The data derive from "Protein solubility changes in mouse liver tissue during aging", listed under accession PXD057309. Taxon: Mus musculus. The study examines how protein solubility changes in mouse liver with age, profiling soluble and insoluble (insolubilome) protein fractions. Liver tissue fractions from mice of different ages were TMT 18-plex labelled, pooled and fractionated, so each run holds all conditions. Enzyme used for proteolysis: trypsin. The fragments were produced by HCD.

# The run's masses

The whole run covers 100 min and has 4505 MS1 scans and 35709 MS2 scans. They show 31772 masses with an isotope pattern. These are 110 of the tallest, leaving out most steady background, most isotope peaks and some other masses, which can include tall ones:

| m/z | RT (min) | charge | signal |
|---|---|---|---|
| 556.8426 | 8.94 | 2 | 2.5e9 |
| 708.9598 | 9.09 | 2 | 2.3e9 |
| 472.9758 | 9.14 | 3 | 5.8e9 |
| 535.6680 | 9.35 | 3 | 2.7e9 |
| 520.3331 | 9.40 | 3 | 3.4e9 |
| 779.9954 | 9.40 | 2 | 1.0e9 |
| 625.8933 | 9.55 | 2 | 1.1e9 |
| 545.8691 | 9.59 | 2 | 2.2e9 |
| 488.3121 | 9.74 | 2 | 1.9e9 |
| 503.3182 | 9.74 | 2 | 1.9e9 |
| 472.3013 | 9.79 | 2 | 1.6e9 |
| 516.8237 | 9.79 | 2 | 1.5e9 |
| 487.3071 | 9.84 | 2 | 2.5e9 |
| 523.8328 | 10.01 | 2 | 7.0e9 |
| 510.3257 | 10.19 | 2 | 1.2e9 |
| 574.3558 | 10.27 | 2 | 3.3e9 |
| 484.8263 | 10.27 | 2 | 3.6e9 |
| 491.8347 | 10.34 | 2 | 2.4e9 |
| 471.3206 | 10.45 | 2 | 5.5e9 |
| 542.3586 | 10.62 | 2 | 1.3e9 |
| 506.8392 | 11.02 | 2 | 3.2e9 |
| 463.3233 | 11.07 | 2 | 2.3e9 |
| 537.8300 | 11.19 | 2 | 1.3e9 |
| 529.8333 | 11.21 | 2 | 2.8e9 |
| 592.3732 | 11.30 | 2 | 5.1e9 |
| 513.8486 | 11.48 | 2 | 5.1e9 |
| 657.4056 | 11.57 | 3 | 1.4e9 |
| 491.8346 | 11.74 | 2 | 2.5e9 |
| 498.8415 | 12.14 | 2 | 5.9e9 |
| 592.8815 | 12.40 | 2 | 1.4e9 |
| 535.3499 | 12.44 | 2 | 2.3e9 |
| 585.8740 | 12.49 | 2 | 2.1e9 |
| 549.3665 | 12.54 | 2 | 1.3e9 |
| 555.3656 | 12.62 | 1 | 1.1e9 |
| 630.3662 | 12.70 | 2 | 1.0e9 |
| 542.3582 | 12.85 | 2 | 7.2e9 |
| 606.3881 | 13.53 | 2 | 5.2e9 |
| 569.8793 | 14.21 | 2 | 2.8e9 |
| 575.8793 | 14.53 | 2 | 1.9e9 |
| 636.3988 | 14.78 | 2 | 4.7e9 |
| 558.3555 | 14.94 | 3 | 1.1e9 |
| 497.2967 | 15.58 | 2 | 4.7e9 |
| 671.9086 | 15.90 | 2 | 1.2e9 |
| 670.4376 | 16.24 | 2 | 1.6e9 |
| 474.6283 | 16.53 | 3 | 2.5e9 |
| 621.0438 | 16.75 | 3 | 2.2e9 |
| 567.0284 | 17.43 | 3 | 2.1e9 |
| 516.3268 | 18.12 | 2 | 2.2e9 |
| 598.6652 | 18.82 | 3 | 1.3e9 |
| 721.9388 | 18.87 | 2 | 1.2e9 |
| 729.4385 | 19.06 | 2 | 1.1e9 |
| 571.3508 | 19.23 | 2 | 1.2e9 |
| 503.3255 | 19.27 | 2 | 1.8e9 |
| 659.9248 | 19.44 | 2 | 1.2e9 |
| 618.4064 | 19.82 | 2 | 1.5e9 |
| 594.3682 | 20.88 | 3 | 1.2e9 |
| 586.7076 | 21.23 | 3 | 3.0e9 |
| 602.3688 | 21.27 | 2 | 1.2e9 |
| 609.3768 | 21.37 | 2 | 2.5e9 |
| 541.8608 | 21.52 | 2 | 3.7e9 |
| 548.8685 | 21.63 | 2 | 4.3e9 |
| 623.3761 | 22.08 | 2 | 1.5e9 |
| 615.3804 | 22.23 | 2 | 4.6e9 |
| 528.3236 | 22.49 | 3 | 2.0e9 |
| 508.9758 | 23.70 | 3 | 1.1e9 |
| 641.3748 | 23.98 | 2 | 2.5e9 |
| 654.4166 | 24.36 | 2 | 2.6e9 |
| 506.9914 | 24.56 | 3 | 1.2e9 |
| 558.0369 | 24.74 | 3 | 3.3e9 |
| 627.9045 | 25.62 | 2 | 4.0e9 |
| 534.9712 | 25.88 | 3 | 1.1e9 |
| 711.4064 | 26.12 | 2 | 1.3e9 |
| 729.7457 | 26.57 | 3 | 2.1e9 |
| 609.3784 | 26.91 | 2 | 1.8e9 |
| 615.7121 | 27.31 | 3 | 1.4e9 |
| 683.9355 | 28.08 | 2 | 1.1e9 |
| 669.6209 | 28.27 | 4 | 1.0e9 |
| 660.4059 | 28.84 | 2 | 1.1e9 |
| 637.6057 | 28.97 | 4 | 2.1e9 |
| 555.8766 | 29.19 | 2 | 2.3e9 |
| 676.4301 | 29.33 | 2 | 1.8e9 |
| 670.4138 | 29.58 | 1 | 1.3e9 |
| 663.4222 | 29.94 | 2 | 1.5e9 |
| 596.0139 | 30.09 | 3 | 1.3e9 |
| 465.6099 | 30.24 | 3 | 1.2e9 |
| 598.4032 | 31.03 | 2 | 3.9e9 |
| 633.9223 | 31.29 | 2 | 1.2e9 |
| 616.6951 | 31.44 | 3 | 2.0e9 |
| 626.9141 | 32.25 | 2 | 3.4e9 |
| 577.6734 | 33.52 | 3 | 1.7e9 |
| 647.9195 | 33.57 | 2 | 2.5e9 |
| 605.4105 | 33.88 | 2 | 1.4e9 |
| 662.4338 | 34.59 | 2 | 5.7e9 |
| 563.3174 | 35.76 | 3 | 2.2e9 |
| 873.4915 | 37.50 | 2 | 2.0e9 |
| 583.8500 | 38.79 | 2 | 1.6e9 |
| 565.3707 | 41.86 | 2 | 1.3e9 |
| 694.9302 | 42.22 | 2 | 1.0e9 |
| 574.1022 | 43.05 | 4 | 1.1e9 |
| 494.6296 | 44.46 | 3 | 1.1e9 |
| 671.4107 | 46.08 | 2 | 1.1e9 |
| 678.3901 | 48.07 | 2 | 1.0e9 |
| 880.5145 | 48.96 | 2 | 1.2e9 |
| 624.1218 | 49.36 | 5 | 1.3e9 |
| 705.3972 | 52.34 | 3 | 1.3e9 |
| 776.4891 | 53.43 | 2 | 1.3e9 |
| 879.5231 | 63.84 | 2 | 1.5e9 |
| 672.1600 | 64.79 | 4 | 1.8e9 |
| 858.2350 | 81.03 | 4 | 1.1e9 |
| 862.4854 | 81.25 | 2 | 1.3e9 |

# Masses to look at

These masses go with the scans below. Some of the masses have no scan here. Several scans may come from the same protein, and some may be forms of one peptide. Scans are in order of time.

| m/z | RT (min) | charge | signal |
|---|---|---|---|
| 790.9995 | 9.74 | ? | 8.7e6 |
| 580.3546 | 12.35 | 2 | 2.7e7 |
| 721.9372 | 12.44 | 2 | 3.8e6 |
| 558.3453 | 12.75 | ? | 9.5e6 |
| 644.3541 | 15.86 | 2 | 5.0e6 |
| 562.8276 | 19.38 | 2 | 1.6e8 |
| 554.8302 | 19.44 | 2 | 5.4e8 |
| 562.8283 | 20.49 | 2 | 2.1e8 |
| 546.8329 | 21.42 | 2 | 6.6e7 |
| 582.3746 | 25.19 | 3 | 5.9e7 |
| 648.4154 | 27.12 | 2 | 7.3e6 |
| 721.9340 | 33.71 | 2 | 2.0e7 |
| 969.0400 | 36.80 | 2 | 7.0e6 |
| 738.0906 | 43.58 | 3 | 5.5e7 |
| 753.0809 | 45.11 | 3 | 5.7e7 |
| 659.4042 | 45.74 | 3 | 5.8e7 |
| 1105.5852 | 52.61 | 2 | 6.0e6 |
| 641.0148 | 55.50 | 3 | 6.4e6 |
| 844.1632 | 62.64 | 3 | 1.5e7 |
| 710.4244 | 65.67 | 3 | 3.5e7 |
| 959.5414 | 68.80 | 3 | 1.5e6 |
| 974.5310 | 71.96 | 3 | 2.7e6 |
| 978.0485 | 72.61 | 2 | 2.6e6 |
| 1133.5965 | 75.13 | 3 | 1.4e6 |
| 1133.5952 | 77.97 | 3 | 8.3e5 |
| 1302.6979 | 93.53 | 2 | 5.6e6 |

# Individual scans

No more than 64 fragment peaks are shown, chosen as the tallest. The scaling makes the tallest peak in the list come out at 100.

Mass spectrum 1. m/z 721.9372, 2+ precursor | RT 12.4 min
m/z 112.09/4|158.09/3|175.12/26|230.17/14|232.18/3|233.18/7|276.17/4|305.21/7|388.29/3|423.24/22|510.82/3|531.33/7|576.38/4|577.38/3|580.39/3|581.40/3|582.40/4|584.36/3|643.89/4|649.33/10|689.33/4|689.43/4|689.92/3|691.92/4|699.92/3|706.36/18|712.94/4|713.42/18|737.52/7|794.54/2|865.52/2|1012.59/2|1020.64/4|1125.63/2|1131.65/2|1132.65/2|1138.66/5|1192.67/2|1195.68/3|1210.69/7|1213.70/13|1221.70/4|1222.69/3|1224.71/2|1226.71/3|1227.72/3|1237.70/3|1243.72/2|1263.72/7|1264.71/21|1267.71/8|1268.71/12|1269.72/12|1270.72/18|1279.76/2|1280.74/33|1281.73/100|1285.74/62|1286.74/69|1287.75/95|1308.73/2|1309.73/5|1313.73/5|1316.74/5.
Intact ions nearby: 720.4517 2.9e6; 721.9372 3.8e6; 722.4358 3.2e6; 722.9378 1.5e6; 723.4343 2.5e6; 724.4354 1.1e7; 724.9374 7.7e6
Ranking:
1) (+304.21)-K(+304.21)GPEFTR, confident
From: Regulation of nuclear pre-mRNA domain-containing protein 1B (Rprd1b, Q9CSU0)
Fragment ions: 112.09 immonium R-NH3; 158.09 y1-NH3+; 175.12 y1+; 276.17 y2+; 305.21 whole tag; 423.24 y3+; 510.82 b4++; 584.36 b5++; 649.33 y5+; 689.33 y6-NH3+; 706.36 y6+; 712.94 prec-H2O++; 713.42 prec-NH3++; 737.52 b1+; 794.54 b2+; 1020.64 b4+

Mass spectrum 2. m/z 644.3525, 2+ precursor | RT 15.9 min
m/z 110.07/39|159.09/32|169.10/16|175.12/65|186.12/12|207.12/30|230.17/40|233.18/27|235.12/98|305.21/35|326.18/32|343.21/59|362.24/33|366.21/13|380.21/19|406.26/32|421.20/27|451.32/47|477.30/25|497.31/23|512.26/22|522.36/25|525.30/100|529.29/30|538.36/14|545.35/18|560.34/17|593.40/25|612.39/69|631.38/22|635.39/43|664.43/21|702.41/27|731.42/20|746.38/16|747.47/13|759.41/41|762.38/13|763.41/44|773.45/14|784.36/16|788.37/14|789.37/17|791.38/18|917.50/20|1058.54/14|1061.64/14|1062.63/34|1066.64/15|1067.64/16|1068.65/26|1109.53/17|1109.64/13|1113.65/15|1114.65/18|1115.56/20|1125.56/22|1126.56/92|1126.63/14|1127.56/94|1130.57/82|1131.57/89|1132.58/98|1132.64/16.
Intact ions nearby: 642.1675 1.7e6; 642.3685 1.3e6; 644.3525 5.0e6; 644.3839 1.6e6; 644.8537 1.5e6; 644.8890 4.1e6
Ranking:
1) (+304.21)-GYPHWPAR, confident
From: PC4 and SFRS1-interacting protein (Psip1, Q99JF8) (or a close relative)
Fragment ions: 110.07 immonium H; 159.09 immonium W; 175.12 y1+; 305.21 whole tag; 326.18 y3-NH3+; 343.21 y3+; 362.24 b1+; 380.21 b4++; 421.20 int PHW; 497.31 a2+; 512.26 y4-NH3+; 525.30 b2+; 529.29 y4+; 731.42 a4+; 746.38 y6-NH3+; 759.41 b4+; 763.41 y6+

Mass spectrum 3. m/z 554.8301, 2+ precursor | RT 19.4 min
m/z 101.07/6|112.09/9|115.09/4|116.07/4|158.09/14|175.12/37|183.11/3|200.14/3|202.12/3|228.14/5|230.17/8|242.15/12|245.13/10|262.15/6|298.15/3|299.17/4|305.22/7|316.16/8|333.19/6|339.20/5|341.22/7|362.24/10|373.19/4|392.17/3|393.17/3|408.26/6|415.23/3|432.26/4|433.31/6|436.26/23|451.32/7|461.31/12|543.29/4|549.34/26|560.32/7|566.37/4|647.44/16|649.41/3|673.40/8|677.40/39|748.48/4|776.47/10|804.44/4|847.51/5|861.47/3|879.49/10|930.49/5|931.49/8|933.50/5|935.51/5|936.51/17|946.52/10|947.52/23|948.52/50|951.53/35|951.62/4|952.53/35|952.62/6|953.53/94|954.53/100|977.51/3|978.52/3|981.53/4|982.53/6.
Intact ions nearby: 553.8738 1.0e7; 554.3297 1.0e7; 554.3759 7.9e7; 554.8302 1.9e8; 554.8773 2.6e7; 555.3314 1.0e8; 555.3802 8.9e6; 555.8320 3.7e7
Ranking:
1) (+304.21)-MIQVASR, fairly confident
2) (+304.21)-MLQVASR, doubtful
Mass alone cannot separate the I and L versions.
From: Aldehyde oxidase 3 (Aox3, G3X982) (or a close relative)
Fragment ions, taking the likeliest candidate: 101.07 immonium Q; 112.09 immonium R-NH3; 158.09 y1-NH3+; 175.12 y1+; 245.13 y2-NH3+; 262.15 y2+; 299.17 int QVA; 305.22 whole tag; 316.16 y3-NH3+; 333.19 y3+; 341.22 int IQV; 408.26 a1+; 415.23 y4-NH3+; 432.26 y4+; 436.26 b1+; 543.29 y5-NH3+; 549.34 b2+; 560.32 y5+; 649.41 a3+; 673.40 y6+; 677.40 b3+; 748.48 a4+; 776.47 b4+; 847.51 b5+

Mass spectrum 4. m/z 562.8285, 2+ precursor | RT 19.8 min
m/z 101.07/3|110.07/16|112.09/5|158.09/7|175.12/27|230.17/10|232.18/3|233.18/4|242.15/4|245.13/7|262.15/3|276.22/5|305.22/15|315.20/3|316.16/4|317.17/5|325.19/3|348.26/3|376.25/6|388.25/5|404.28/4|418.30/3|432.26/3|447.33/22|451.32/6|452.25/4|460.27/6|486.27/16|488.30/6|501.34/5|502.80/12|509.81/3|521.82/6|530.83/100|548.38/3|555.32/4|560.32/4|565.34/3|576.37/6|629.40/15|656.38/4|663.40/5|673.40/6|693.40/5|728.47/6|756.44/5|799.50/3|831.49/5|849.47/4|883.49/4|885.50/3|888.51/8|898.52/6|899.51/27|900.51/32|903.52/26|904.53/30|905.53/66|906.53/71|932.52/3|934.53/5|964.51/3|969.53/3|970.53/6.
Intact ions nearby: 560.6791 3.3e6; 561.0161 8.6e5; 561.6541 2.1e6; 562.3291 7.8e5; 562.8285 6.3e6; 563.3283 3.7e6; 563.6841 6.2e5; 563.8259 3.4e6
Relative to scan 3, this peptide measures about 16.00 Da heavier. Recurring here: that scan's y1+, y2+, y4+, y5+ and y6+. Moved by the same mass: scan 3's b1+ to 452.25, b2+ to 565.34, b3+ to 693.40.
Ranking:
1) (+304.21)-M(+15.99)IQVASR, leaning
2) (+304.21)-M(+15.99)LQVASR, doubtful
Mass alone cannot separate the I and L versions.
From: Aldehyde oxidase 3 (Aox3, G3X982) (or a close relative)
Fragment ions, taking the likeliest candidate: 101.07 immonium Q; 112.09 immonium R-NH3; 158.09 y1-NH3+; 175.12 y1+; 245.13 y2-NH3+; 262.15 y2+; 305.22 whole tag; 316.16 y3-NH3+; 432.26 y4+; 452.25 b1+; 501.34 b2-CH4SO+; 530.83 prec-CH4SO++; 560.32 y5+; 565.34 b2+; 629.40 b3-CH4SO+; 656.38 y6-NH3+; 673.40 y6+; 693.40 b3+; 728.47 b4-CH4SO+; 799.50 b5-CH4SO+; 932.52 b6-H2O+

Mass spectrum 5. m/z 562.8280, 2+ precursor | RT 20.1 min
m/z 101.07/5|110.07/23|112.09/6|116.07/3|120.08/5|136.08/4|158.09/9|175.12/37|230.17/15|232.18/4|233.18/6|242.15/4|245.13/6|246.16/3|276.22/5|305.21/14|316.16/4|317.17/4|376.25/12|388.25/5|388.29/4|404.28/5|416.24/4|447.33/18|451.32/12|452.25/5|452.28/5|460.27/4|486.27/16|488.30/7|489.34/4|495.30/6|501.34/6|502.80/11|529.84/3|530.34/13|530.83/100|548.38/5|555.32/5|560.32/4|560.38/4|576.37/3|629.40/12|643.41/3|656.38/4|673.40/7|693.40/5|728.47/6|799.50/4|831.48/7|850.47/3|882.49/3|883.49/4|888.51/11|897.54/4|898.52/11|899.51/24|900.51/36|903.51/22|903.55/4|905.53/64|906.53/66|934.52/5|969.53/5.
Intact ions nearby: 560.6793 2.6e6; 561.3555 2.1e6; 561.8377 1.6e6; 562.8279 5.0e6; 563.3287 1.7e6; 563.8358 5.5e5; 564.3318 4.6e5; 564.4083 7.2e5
Compared with scan 3, this peptide measures about 16.00 Da heavier. The peaks in common include scan 3's y1+, y5+ and y6+. Shifted by that mass: scan 3's b1+ to 452.25, b3+ to 693.40.
Ranking:
1) (+304.21)-M(+15.99)IQVASR, leaning
2) (+304.21)-M(+15.99)LQVASR, doubtful
Mass alone cannot separate the I and L versions.
From: Aldehyde oxidase 3 (Aox3, G3X982) (or a close relative)
Fragment ions, taking the likeliest candidate: 101.07 immonium Q; 112.09 immonium R-NH3; 158.09 y1-NH3+; 175.12 y1+; 245.13 y2-NH3+; 305.21 whole tag; 316.16 y3-NH3+; 452.25 b1+; 501.34 b2-CH4SO+; 530.83 prec-CH4SO++; 560.32 y5+; 629.40 b3-CH4SO+; 656.38 y6-NH3+; 673.40 y6+; 693.40 b3+; 728.47 b4-CH4SO+; 799.50 b5-CH4SO+

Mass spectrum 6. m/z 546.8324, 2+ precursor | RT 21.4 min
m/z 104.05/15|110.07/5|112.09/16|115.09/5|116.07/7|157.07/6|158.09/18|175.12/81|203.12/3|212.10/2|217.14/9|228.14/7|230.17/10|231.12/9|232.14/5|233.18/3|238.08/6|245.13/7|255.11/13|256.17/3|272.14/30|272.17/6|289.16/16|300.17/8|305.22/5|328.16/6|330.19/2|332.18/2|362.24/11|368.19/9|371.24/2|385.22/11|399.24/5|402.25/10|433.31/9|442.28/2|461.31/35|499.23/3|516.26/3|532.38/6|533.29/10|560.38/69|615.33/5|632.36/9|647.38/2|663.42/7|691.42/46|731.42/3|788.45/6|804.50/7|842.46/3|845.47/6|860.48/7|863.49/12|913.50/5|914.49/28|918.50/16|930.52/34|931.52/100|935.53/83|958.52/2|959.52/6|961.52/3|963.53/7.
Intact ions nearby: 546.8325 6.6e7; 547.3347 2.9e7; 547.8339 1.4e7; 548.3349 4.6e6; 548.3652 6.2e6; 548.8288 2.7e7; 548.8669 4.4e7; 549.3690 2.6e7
Ranking:
1) (+304.21)-GVVMLNR, confident
From: Tyrosine-protein phosphatase non-receptor type 1 (Ptpn1, P35821)
Fragment ions: 104.05 immonium M; 112.09 immonium R-NH3; 158.09 y1-NH3+; 175.12 y1+; 203.12 int VM-CO; 217.14 int ML-CO; 228.14 int LN; 231.12 int VM; 245.13 int ML; 272.14 y2-NH3+; 289.16 y2+; 305.22 whole tag; 330.19 int VVM; 362.24 b1+; 385.22 y3-NH3+; 402.25 y3+; 433.31 a2+; 461.31 b2+; 516.26 y4-NH3+; 532.38 a3+; 533.29 y4+; 560.38 b3+; 615.33 y5-NH3+; 632.36 y5+; 663.42 a4+; 691.42 b4+; 731.42 y6+; 804.50 b5+

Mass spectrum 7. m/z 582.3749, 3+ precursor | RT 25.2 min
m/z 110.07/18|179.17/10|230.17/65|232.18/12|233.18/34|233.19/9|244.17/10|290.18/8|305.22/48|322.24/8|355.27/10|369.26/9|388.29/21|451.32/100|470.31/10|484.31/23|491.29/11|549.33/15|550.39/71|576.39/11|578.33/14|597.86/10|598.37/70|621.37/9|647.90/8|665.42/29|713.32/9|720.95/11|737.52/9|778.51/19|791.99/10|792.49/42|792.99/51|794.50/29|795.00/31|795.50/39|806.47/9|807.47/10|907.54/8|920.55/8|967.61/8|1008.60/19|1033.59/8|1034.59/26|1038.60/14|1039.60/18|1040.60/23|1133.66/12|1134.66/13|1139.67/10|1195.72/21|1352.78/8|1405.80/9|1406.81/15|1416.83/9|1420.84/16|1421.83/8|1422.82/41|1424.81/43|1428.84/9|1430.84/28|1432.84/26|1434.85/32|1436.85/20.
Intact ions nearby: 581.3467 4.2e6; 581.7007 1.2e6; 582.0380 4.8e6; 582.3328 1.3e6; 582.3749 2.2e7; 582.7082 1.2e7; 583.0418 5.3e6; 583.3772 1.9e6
Ranking:
1) (+304.21)-K(+304.21)TELDVK(+304.21), confident
From: BAR/IMD domain-containing adapter protein 2-like 1 (Baiap2l1, Q9DBJ3)
Fragment ions: 305.22 whole tag; 369.26 b1++; 451.32 y1+; 484.31 b3++; 550.39 y2+; 598.37 b5++; 647.90 b6++; 665.42 y3+; 737.52 b1+; 778.51 y4+; 907.54 y5+; 967.61 b3+; 1008.60 y6+; 1195.72 b5+

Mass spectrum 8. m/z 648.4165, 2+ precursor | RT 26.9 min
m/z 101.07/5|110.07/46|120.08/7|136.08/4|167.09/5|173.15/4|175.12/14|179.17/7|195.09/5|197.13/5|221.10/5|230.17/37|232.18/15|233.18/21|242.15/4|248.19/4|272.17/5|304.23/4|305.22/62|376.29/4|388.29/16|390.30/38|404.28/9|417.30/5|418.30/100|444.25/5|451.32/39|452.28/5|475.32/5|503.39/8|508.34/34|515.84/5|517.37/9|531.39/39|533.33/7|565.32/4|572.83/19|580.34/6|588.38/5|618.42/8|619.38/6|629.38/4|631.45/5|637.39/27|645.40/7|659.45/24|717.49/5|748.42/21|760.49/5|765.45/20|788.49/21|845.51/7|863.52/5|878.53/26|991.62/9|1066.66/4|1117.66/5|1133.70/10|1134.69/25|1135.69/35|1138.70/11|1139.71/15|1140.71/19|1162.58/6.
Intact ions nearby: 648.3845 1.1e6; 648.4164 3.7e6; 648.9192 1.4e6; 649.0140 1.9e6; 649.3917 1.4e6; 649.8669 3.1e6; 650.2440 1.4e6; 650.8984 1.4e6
Ranking:
1) (+304.21)-ILDAAGK(+304.21), leaning
2) (+304.21)-LGAELGK(+304.21), doubtful
More than one sequence is compatible with the scan.
From: Dihydropyrimidinase (Dpys, Q9EQF5), if the peptide is right
Fragment ions, taking the likeliest candidate: 305.22 whole tag; 390.30 a1+; 418.30 b1+; 451.32 y1+; 503.39 a2+; 508.34 y2+; 531.39 b2+; 618.42 a3+; 748.42 y5-NH3+; 760.49 a5+; 765.45 y5+; 788.49 b5+; 845.51 b6+; 878.53 y6+

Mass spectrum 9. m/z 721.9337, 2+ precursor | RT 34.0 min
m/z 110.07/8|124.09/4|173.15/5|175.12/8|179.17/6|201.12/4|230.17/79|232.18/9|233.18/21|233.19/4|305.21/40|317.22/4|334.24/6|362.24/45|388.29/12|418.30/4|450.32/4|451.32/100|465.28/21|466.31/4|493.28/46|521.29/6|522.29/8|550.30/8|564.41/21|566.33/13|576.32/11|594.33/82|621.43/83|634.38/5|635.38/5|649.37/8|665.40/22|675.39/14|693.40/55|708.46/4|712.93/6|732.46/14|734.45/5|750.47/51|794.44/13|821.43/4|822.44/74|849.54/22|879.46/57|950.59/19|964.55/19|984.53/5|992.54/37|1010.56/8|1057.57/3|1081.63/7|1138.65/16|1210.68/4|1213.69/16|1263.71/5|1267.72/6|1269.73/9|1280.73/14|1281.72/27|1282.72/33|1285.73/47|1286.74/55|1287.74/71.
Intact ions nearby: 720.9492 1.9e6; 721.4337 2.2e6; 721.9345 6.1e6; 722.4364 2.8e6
Ranking:
1) (+304.21)-GMTVEGLK(+304.21), confident
From: Bifunctional glutamate/proline--tRNA ligase (Eprs1, Q8CGC7)
Fragment ions: 201.12 int TV; 305.21 whole tag; 334.24 a1+; 362.24 b1+; 451.32 y1+; 465.28 a2+; 493.28 b2+; 564.41 y2+; 566.33 a3+; 576.32 b3-H2O+; 594.33 b3+; 621.43 y3+; 665.40 a4+; 675.39 b4-H2O+; 693.40 b4+; 712.93 prec-H2O++; 732.46 y4-H2O+; 750.47 y4+; 794.44 a5+; 822.44 b5+; 849.54 y5+; 879.46 b6+; 950.59 y6+; 964.55 a7+; 992.54 b7+; 1081.63 y7+

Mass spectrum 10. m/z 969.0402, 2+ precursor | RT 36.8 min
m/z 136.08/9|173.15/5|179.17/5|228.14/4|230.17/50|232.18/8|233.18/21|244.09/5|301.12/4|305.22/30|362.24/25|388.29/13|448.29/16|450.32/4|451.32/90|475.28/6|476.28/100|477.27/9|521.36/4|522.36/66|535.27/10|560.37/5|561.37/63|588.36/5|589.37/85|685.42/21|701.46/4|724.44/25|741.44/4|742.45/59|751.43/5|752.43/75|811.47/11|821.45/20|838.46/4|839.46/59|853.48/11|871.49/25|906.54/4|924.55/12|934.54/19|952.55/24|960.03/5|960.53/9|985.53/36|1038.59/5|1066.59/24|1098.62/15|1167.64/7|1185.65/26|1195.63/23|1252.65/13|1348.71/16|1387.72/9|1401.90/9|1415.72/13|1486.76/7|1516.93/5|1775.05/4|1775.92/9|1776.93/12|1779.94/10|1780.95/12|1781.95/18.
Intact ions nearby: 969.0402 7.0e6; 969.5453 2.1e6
Ranking:
1) (+304.21)-GNIYSLNEGYAK(+304.21), confident
From: Fructose-1,6-bisphosphatase 1 (Fbp1, Q9QXD6)
Fragment ions: 136.08 immonium Y; 228.14 int NI; 244.09 int NE; 301.12 int NEG; 305.22 whole tag; 362.24 b1+; 448.29 a2+; 451.32 y1+; 476.28 b2+; 522.36 y2+; 561.37 a3+; 589.37 b3+; 685.42 y3+; 724.44 y4-H2O+; 742.45 y4+; 752.43 b4+; 811.47 a5+; 821.45 b5-H2O+; 839.46 b5+; 853.48 y5-H2O+; 871.49 y5+; 924.55 a6+; 934.54 b6-H2O+; 952.55 b6+; 960.03 prec-H2O++; 960.53 prec-NH3++; 985.53 y6+; 1038.59 a7+; 1066.59 b7+; 1098.62 y7+; 1167.64 y8-H2O+; 1185.65 y8+; 1195.63 b8+; 1252.65 b9+; 1348.71 y9+; 1387.72 a10+; 1415.72 b10+; 1486.76 b11+

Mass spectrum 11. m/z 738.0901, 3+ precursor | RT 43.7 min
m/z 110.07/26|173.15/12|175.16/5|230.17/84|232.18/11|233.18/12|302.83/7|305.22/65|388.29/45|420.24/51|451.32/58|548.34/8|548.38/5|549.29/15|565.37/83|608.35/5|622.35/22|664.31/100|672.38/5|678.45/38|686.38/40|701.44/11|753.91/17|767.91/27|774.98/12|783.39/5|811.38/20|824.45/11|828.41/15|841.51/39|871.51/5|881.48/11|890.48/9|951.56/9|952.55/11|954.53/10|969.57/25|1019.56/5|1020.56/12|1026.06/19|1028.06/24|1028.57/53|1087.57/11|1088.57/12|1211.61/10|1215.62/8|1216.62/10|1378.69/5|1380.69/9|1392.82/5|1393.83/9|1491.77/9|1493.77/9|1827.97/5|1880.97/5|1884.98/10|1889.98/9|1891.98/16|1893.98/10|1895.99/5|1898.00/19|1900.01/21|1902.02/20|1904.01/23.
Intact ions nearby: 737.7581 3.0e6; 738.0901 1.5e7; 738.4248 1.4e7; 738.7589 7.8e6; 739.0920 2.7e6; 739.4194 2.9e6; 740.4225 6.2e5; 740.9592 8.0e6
Ranking:
1) (+304.21)-DEDFK(+304.21)QYINK(+304.21), confident
From: Bifunctional glutamate/proline--tRNA ligase (Eprs1, Q8CGC7)
Fragment ions: 305.22 whole tag; 420.24 b1+; 451.32 y1+; 548.34 y2-NH3+; 549.29 b2+; 565.37 y2+; 622.35 b5++; 664.31 b3+; 678.45 y3+; 686.38 b6++; 701.44 y6++; 767.91 b7++; 774.98 y7++; 783.39 a4+; 811.38 b4+; 824.45 b8++; 841.51 y4+; 871.51 int FK(+304.21)QY; 881.48 b9++; 952.55 y5-NH3+; 969.57 y5+

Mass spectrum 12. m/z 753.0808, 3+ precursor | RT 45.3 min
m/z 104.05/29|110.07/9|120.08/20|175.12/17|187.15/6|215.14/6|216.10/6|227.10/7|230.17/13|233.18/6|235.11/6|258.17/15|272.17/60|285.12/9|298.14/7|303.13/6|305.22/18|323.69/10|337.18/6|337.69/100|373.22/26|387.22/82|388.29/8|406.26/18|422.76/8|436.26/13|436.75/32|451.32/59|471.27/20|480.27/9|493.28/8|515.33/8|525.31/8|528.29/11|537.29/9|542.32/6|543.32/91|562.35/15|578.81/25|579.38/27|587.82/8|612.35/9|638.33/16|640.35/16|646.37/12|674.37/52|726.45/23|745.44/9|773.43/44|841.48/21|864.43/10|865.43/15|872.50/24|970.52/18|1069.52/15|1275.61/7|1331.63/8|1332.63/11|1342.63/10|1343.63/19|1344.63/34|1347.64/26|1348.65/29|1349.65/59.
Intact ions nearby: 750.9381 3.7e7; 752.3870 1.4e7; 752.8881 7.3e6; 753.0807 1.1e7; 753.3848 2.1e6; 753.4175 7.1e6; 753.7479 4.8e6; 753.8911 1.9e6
Ranking:
1) (+304.21)-THMVVSNTLEDFQK(+304.21), confident
From: Bifunctional glutamate/proline--tRNA ligase (Eprs1, Q8CGC7)
Fragment ions: 104.05 immonium M; 110.07 immonium H; 120.08 immonium F; 187.15 int TL-CO; 215.14 int TL; 216.10 int NT; 272.17 b2++; 285.12 int SNT-H2O; 303.13 int SNT; 305.22 whole tag; 337.69 b3++; 387.22 b4++; 406.26 b1+; 436.75 b5++; 451.32 y1+; 471.27 b6-H2O++; 480.27 b6++; 515.33 a2+; 525.31 b2-H2O+; 528.29 b7-H2O++; 537.29 b7++; 543.32 b2+; 562.35 y2-NH3+; 578.81 b8-H2O++; 579.38 y2+; 587.82 b8++; 646.37 a3+; 674.37 b3+; 726.45 y3+; 745.44 a4+; 773.43 b4+; 841.48 y4+; 872.50 b5+; 970.52 y5+

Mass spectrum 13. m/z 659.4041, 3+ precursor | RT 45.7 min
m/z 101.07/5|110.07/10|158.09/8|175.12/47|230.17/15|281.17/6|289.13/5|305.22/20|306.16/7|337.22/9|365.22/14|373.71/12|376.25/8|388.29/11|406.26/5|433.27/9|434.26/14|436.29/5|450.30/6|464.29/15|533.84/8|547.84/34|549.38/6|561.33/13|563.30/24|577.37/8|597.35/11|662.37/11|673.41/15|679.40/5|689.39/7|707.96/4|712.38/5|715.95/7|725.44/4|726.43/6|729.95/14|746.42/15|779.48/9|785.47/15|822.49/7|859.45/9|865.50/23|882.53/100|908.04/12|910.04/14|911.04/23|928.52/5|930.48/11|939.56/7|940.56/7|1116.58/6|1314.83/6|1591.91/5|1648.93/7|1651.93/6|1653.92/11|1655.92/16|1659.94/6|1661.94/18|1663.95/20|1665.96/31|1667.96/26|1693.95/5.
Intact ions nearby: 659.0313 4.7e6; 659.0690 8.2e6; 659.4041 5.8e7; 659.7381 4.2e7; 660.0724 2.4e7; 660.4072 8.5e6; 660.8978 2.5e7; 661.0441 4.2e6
Ranking:
1) (+304.21)-EEVK(+304.21)PPGIVIMR, confident
From: Phytanoyl-CoA dioxygenase, peroxisomal (Phyh, O35386)
Fragment ions: 158.09 y1-NH3+; 175.12 y1+; 289.13 y2-NH3+; 305.22 whole tag; 306.16 y2+; 365.22 int PPGI; 406.26 a1+; 434.26 b1+; 464.29 int PPGIV; 547.84 b4++; 563.30 b2+; 577.37 int PPGIVI; 662.37 b3+; 673.41 b7++; 729.95 b8++; 779.48 b9++; 785.47 y7+; 865.50 y8-NH3+; 882.53 y8+; 1314.83 y9+
Apparently also in the isolation window: (+304.21)-AGQQGLSVAFDLATHR, charge 3, m/z 659.03; its peaks: 433.27 b2+; 561.33 b3+; 597.35 y5+; 689.39 b4+; 712.38 y6+; 746.42 b5+; 859.45 y7+; 930.48 y8+; 1116.58 y10+

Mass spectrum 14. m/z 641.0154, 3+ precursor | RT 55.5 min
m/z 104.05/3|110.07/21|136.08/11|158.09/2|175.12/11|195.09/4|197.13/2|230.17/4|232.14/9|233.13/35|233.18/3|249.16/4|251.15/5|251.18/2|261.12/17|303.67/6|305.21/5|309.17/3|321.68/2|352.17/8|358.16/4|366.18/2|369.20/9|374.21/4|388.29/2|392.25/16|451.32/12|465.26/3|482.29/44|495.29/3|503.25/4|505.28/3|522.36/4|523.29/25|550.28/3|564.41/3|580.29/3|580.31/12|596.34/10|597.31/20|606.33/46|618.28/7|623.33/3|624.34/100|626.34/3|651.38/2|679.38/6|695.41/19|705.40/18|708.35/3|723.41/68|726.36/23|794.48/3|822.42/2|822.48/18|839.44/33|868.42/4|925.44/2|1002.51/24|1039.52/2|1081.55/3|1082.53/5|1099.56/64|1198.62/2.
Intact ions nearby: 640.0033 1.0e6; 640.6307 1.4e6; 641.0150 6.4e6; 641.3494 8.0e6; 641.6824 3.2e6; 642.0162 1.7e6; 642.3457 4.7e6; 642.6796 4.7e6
Ranking:
1) (+304.21)-SMTVVPYLEDLHGR, confident
From: Serine/threonine-protein kinase STK11 (Stk11, Q9WTK7)
Fragment ions: 104.05 immonium M; 110.07 immonium H; 136.08 immonium Y; 158.09 y1-NH3+; 175.12 y1+; 195.09 int HG; 197.13 int VP; 232.14 y2+; 233.13 int PY-CO; 251.15 int LH; 261.12 int PY; 305.21 whole tag; 352.17 y3-NH3+; 358.16 int LED; 366.18 int DLH; 369.20 y3+; 374.21 int PYL; 392.25 b1+; 465.26 y4-NH3+; 482.29 y4+; 495.29 a2+; 503.25 int PYLE; 505.28 b2-H2O+; 523.29 b2+; 550.28 y9++; 580.29 y5-NH3+; 596.34 a3+; 597.31 y5+; 606.33 b3-H2O+; 618.28 int PYLED; 624.34 b3+; 695.41 a4+; 705.40 b4-H2O+; 708.35 y6-H2O+; 723.41 b4+; 726.36 y6+; 794.48 a5+; 822.42 y7-NH3+; 822.48 b5+; 839.44 y7+; 1002.51 y8+; 1081.55 y9-H2O+; 1082.53 y9-NH3+; 1099.56 y9+; 1198.62 y10+

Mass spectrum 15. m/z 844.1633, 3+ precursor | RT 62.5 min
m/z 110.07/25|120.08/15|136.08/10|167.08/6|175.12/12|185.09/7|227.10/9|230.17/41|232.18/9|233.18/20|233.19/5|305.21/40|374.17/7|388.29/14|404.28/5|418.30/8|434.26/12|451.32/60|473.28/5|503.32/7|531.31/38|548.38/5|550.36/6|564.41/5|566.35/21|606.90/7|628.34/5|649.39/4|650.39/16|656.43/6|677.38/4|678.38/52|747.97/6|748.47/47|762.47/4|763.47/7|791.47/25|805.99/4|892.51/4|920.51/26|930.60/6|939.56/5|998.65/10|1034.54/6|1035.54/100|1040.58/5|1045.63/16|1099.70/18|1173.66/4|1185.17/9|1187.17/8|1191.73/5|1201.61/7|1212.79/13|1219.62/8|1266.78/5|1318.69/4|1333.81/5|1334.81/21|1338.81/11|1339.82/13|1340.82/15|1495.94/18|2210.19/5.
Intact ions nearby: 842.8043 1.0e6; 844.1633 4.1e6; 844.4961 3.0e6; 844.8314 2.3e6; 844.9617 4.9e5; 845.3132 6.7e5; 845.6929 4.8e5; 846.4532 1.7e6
Ranking:
1) (+304.21)-PEFLEDPSVLTK(+304.21)DK(+304.21), confident
From: Lamina-associated polypeptide 2, isoforms alpha/zeta (Tmpo, Q61033)
Fragment ions: 120.08 immonium F; 167.08 int PS-H2O; 185.09 int PS; 305.21 whole tag; 451.32 y1+; 503.32 a2+; 531.31 b2+; 550.36 y4++; 566.35 y2+; 606.90 y5++; 649.39 int TK(+304.21)D; 650.39 a3+; 656.43 y6++; 678.38 b3+; 748.47 y8++; 762.47 int LTK(+304.21)D; 763.47 a4+; 791.47 b4+; 805.99 y9++; 892.51 a5+; 920.51 b5+; 930.60 int PSVLTK(+304.21); 998.65 y3+; 1035.54 b6+; 1040.58 b13++; 1099.70 y4+; 1201.61 b8-H2O+; 1212.79 y5+; 1219.62 b8+; 1318.69 b9+; 1495.94 y8+

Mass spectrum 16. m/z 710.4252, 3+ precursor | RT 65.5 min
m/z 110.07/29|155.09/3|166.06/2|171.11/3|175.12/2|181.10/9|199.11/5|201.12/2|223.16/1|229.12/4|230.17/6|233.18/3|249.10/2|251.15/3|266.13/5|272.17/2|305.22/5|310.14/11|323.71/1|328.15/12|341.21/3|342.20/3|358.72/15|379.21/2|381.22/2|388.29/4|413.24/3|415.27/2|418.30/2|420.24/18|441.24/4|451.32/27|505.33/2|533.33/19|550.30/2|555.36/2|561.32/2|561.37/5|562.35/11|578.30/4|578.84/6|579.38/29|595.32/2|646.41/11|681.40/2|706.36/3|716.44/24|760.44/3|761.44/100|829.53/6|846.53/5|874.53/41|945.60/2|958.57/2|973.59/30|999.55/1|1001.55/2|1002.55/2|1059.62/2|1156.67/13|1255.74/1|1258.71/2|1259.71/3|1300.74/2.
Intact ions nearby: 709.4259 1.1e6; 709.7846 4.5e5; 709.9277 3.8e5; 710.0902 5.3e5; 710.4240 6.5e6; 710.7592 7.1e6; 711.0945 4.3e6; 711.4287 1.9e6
Ranking:
1) (+304.21)-DILDIVPTEIHQK(+304.21), confident
From: Fructose-1,6-bisphosphatase 1 (Fbp1, Q9QXD6)
Fragment ions: 110.07 immonium H; 171.11 int PT-CO; 181.10 int PT-H2O; 199.11 int PT; 201.12 int LD-CO; 223.16 int IH-CO; 229.12 int LD; 251.15 int IH; 266.13 int HQ; 305.22 whole tag; 310.14 int PTE-H2O; 328.15 int PTE; 342.20 int ILD; 358.72 y3++; 379.21 int IHQ; 415.27 y4++; 420.24 b1+; 441.24 int PTEI; 451.32 y1+; 505.33 a2+; 533.33 b2+; 561.37 y2-H2O+; 562.35 y2-NH3+; 578.30 int PTEIH; 578.84 y7++; 579.38 y2+; 646.41 b3+; 706.36 int PTEIHQ; 716.44 y3+; 761.44 b4+; 829.53 y4+; 846.53 a5+; 874.53 b5+; 945.60 a6+; 958.57 y5+; 973.59 b6+; 1059.62 y6+; 1156.67 y7+; 1255.74 y8+; 1300.74 b9+

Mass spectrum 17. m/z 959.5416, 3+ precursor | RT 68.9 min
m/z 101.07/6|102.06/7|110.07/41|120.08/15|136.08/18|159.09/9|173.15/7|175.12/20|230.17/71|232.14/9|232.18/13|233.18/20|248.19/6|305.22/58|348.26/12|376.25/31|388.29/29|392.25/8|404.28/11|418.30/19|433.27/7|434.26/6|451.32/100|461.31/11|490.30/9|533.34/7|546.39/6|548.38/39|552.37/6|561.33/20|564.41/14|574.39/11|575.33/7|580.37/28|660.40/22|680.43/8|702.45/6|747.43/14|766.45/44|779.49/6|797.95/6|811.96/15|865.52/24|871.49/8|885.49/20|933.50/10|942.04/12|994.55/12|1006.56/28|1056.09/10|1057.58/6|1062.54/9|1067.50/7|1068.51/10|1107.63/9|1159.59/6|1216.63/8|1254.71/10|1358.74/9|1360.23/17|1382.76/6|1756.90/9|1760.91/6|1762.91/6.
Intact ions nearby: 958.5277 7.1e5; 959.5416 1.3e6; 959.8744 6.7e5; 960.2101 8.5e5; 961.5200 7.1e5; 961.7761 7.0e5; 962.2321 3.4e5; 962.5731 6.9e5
Ranking:
1) (+304.21)-AGGAVSGEEK(+304.21)QFLEVWEK(+304.21), confident
From: Acylamino-acid-releasing enzyme (Apeh, Q8R146)
Fragment ions: 101.07 immonium Q; 102.06 immonium E; 120.08 immonium F; 159.09 immonium W; 305.22 whole tag; 348.26 a1+; 376.25 b1+; 433.27 b2+; 451.32 y1+; 490.30 b3+; 533.34 a4+; 561.33 b4+; 580.37 y2+; 660.40 b5+; 747.43 b6+; 766.45 y3+; 811.96 b11++; 865.52 y4+; 885.49 b12++; 933.50 b8+; 942.04 b13++; 994.55 y5+; 1006.56 b14++; 1056.09 b15++; 1062.54 b9+; 1107.63 y6+; 1254.71 y7+; 1382.76 y8+

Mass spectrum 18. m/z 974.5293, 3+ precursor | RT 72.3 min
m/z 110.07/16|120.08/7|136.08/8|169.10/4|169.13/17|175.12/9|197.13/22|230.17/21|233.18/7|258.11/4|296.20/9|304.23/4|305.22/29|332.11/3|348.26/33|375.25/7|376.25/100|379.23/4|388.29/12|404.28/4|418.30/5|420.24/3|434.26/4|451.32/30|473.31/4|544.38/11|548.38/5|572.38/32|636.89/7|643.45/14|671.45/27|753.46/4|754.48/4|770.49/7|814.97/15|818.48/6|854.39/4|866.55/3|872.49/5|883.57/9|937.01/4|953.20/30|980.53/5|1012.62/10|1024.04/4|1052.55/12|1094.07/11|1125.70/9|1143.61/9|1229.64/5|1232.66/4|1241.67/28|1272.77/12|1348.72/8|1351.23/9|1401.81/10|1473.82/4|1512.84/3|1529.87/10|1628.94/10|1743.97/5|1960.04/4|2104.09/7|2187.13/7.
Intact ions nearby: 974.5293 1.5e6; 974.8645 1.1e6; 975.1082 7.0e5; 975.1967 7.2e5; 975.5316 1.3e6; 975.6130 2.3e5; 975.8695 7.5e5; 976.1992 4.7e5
Ranking:
1) (+304.21)-APVVM(+15.99)GSSEDVQEFLEIYRK(+304.21), confident
From: Fructose-1,6-bisphosphatase 1 (Fbp1, Q9QXD6)
Fragment ions: 120.08 immonium F; 136.08 immonium Y; 169.13 int PV-CO; 197.13 int PV; 258.11 int QE; 296.20 int PVV; 305.22 whole tag; 332.11 int SED; 348.26 a1+; 376.25 b1+; 451.32 y1+; 473.31 b2+; 544.38 a3+; 572.38 b3+; 636.89 y7++; 643.45 a4+; 671.45 b4+; 753.46 y3-NH3+; 754.48 b5-CH4SO+; 770.49 y3+; 814.97 y10++; 818.48 b5+; 866.55 y4-NH3+; 872.49 y11++; 883.57 y4+; 937.01 y12++; 953.20 prec-CH4SO+++; 980.53 y13++; 1012.62 y5+; 1024.04 y14++; 1052.55 y15++; 1125.70 y6+; 1229.64 b10-CH4SO+; 1272.77 y7+; 1401.81 y8+; 1512.84 y9-NH3+; 1529.87 y9+; 1628.94 y10+; 1743.97 y11+; 1960.04 y13+; 2104.09 y15+; 2187.13 y16-CH4SO+

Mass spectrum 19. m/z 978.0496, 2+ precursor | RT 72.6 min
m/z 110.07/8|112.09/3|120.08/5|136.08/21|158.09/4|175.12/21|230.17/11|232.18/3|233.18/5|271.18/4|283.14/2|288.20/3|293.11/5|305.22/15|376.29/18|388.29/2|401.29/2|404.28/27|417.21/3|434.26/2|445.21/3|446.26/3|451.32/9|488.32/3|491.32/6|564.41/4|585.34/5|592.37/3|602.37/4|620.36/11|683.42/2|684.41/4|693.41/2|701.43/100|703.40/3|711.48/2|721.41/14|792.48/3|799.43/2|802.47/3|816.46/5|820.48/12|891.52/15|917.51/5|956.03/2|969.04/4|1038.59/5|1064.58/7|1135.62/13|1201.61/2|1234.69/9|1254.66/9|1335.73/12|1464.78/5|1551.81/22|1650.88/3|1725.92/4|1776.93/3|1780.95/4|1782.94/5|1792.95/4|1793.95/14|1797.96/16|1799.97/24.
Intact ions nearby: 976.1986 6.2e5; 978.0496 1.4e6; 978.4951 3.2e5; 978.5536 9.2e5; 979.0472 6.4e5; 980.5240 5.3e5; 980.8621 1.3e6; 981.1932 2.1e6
Ranking:
1) (+304.21)-VSETVAFTDVNSILR, confident
From: Bifunctional glutamate/proline--tRNA ligase (Eprs1, Q8CGC7)
Fragment ions: 112.09 immonium R-NH3; 120.08 immonium F; 158.09 y1-NH3+; 175.12 y1+; 271.18 y2-NH3+; 288.20 y2+; 305.22 whole tag; 376.29 a1+; 401.29 y3+; 404.28 b1+; 488.32 y4+; 491.32 b2+; 585.34 y5-NH3+; 592.37 a3+; 602.37 y5+; 620.36 b3+; 683.42 y6-H2O+; 684.41 y6-NH3+; 693.41 a4+; 701.43 y6+; 703.40 b4-H2O+; 721.41 b4+; 792.48 a5+; 799.43 y7-NH3+; 802.47 b5-H2O+; 816.46 y7+; 820.48 b5+; 891.52 b6+; 917.51 y8+; 969.04 prec-H2O++; 1038.59 b7+; 1064.58 y9+; 1135.62 y10+; 1234.69 y11+; 1254.66 b9+; 1335.73 y12+; 1464.78 y13+; 1551.81 y14+

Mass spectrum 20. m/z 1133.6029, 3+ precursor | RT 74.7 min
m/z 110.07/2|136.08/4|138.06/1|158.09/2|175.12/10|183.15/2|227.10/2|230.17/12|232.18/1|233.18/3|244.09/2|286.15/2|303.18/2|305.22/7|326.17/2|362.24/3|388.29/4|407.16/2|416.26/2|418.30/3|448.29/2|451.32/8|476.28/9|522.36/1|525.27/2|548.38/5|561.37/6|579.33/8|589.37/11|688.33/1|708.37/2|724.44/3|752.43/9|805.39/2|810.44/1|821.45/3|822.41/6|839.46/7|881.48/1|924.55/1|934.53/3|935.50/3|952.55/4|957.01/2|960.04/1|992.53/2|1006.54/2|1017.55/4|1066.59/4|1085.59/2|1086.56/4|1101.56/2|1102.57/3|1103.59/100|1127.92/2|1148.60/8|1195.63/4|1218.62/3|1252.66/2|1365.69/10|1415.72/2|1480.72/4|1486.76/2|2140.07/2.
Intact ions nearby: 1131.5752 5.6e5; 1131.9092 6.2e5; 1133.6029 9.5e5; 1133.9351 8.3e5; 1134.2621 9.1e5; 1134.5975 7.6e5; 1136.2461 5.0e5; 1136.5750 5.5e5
Against scan 10, this peptide measures about 1461.72 Da heavier. Recurring here: scan 10's b4+, b5+, b6+, b7+, b8+, b9+, b10+ and b11+.
Ranking:
1) (+304.21)-GNIYSLNEGYAK(+304.21)DFDPAINEYLQR, fairly confident
From: Fructose-1,6-bisphosphatase 1 (Fbp1, Q9QXD6)
Fragment ions: 136.08 immonium Y; 158.09 y1-NH3+; 175.12 y1+; 244.09 int NE; 286.15 y2-NH3+; 303.18 y2+; 305.22 whole tag; 362.24 b1+; 407.16 int NEY; 416.26 y3+; 448.29 a2+; 476.28 b2+; 525.27 int PAINE; 561.37 a3+; 579.33 y4+; 589.37 b3+; 688.33 int PAINEY; 708.37 y5+; 724.44 a4+; 752.43 b4+; 805.39 y6-NH3+; 810.44 int K(+304.21)DFD; 821.45 b5-H2O+; 822.41 y6+; 839.46 b5+; 924.55 a6+; 934.53 b6-H2O+; 935.50 y7+; 952.55 b6+; 957.01 y13++; 960.04 b12++; 992.53 y14++; 1006.54 y8+; 1017.55 b13++; 1066.59 b7+; 1085.59 y9-H2O+; 1086.56 y9-NH3+; 1102.57 y16++; 1103.59 y9+; 1127.92 prec-NH3+++; 1148.60 b15++; 1195.63 b8+; 1218.62 y10+; 1252.66 b9+; 1365.69 y11+; 1415.72 b10+; 1480.72 y12+; 1486.76 b11+

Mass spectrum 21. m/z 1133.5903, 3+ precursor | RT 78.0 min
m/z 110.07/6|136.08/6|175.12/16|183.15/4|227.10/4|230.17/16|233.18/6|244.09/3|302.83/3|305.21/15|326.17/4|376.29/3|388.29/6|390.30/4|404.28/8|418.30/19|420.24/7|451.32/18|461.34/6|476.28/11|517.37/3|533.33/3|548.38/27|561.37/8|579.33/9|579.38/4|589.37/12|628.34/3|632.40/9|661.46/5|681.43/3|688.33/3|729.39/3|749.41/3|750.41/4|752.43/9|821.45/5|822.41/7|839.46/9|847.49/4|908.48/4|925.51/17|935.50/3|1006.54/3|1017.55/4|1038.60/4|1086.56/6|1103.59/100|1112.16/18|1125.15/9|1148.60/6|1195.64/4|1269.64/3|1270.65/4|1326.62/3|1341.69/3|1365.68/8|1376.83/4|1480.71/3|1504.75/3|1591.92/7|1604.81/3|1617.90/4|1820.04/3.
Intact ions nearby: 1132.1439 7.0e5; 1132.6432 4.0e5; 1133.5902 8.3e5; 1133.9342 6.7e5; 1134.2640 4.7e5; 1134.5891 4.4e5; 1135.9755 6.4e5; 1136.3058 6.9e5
The same precursor as scan 20, but 3 min later. The peaks in common include scan 20's y1+, y4+, y6+, y7+, y8+, y9+, y11+ and y12+.
Ranking:
1) (+304.21)-GNIYSLNEGYAK(+304.21)DFDPAINEYLQR, confident
From: Fructose-1,6-bisphosphatase 1 (Fbp1, Q9QXD6)
Fragment ions: 136.08 immonium Y; 175.12 y1+; 244.09 int NE; 305.21 whole tag; 476.28 b2+; 561.37 a3+; 579.33 y4+; 589.37 b3+; 688.33 int PAINEY; 752.43 b4+; 821.45 b5-H2O+; 822.41 y6+; 839.46 b5+; 935.50 y7+; 1006.54 y8+; 1017.55 b13++; 1086.56 y9-NH3+; 1103.59 y9+; 1148.60 b15++; 1195.64 b8+; 1365.68 y11+; 1480.71 y12+

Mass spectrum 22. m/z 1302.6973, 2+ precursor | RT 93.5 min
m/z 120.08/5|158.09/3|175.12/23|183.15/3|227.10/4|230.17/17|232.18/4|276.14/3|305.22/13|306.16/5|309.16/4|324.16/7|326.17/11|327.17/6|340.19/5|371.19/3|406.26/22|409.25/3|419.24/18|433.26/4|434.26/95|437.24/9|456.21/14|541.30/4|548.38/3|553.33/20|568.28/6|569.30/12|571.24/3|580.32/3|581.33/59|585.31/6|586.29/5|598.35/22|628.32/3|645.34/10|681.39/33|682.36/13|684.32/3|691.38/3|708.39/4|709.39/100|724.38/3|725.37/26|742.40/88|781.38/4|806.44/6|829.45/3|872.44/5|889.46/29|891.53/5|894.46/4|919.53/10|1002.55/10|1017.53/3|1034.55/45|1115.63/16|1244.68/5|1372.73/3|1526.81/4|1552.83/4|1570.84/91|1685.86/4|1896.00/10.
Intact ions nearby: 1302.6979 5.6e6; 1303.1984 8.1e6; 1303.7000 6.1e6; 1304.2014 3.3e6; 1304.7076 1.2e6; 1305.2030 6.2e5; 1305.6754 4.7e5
Ranking:
1) (+304.21)-EFQPLDPTQELIFPPELMR, confident
From: Aldehyde oxidase 3 (Aox3, G3X982)
Fragment ions: 120.08 immonium F; 158.09 y1-NH3+; 175.12 y1+; 227.10 int PE; 276.14 int FQ; 305.22 whole tag; 306.16 y2+; 309.16 int PTQ-H2O; 324.16 int PPE; 326.17 int PLD; 327.17 int PTQ; 340.19 int PEL; 371.19 int QEL; 406.26 a1+; 419.24 y3+; 434.26 b1+; 437.24 int PPEL; 456.21 int PTQE; 553.33 a2+; 568.28 int PPELM; 569.30 int PTQEL; 581.33 b2+; 628.32 y5-NH3+; 645.34 y5+; 681.39 a3+; 691.38 b3-H2O+; 709.39 b3+; 724.38 y6-H2O+; 725.37 y6-NH3+; 742.40 y6+; 806.44 b4+; 872.44 y7-NH3+; 889.46 y7+; 891.53 a5+; 919.53 b5+; 1002.55 y8+; 1017.53 b6-NH3+; 1034.55 b6+; 1115.63 y9+; 1244.68 y10+; 1372.73 y11+; 1552.83 y13-H2O+; 1570.84 y13+; 1685.86 y14+; 1896.00 y16+

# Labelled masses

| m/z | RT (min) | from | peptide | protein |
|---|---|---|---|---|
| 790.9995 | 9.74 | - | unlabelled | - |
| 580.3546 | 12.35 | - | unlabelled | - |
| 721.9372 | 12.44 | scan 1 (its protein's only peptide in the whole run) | (+304.21)-K(+304.21)GPEFTR | Rprd1b (rests on one peptide) |
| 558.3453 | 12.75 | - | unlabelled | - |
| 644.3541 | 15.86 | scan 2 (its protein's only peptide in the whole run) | (+304.21)-GYPHWPAR | Psip1 (or a close relative) (rests on one peptide) |
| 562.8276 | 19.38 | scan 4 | (+304.21)-M(+15.99)IQVASR (I or L uncertain) | Aox3 (or a close relative) |
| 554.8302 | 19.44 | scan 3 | (+304.21)-MIQVASR | Aox3 (or a close relative) |
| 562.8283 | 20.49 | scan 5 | (+304.21)-M(+15.99)IQVASR (I or L uncertain) | Aox3 (or a close relative) |
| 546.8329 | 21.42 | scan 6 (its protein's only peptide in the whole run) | (+304.21)-GVVMLNR | Ptpn1 (rests on one peptide) |
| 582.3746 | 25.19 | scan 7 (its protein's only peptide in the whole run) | (+304.21)-K(+304.21)TELDVK(+304.21) | Baiap2l1 (rests on one peptide) |
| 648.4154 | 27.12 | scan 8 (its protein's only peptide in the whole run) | (+304.21)-ILDAAGK(+304.21) (uncertain) | Dpys, if the peptide is right (rests on one peptide) |
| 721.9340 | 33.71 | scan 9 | (+304.21)-GMTVEGLK(+304.21) | Eprs1 |
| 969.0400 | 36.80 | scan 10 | (+304.21)-GNIYSLNEGYAK(+304.21) | Fbp1 |
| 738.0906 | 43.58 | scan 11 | (+304.21)-DEDFK(+304.21)QYINK(+304.21) | Eprs1 |
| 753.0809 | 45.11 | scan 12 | (+304.21)-THMVVSNTLEDFQK(+304.21) | Eprs1 |
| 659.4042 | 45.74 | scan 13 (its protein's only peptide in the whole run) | (+304.21)-EEVK(+304.21)PPGIVIMR | Phyh (rests on one peptide) |
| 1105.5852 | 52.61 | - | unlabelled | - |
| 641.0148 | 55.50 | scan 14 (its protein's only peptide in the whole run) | (+304.21)-SMTVVPYLEDLHGR | Stk11 (rests on one peptide) |
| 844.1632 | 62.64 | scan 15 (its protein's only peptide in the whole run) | (+304.21)-PEFLEDPSVLTK(+304.21)DK(+304.21) | Tmpo (rests on one peptide) |
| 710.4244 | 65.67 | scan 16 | (+304.21)-DILDIVPTEIHQK(+304.21) | Fbp1 |
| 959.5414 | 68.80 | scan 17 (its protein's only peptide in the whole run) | (+304.21)-AGGAVSGEEK(+304.21)QFLEVWEK(+304.21) | Apeh (rests on one peptide) |
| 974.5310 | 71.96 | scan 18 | (+304.21)-APVVM(+15.99)GSSEDVQEFLEIYRK(+304.21) | Fbp1 |
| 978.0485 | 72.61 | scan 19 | (+304.21)-VSETVAFTDVNSILR | Eprs1 |
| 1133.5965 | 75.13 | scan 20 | (+304.21)-GNIYSLNEGYAK(+304.21)DFDPAINEYLQR | Fbp1 |
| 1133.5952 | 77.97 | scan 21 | (+304.21)-GNIYSLNEGYAK(+304.21)DFDPAINEYLQR | Fbp1 |
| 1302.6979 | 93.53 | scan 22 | (+304.21)-EFQPLDPTQELIFPPELMR | Aox3 |

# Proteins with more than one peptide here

- Scans 3, 4, 5 and 22: 2 peptides of Aldehyde oxidase 3 (Aox3, G3X982). These scans cover residues 206-224 and 1051-1057 of its 1335 residues. 1 of the peptides could also come from a close relative.
- Scans 9, 11, 12 and 19: 4 peptides of Bifunctional glutamate/proline--tRNA ligase (Eprs1, Q8CGC7). These scans cover residues 42-56, 465-472, 638-647 and 1422-1435 of its 1512 residues.
- Scans 10, 16, 18, 20 and 21: 4 peptides of Fructose-1,6-bisphosphatase 1 (Fbp1, Q9QXD6). These scans cover residues 207-230 and 302-334 of its 338 residues.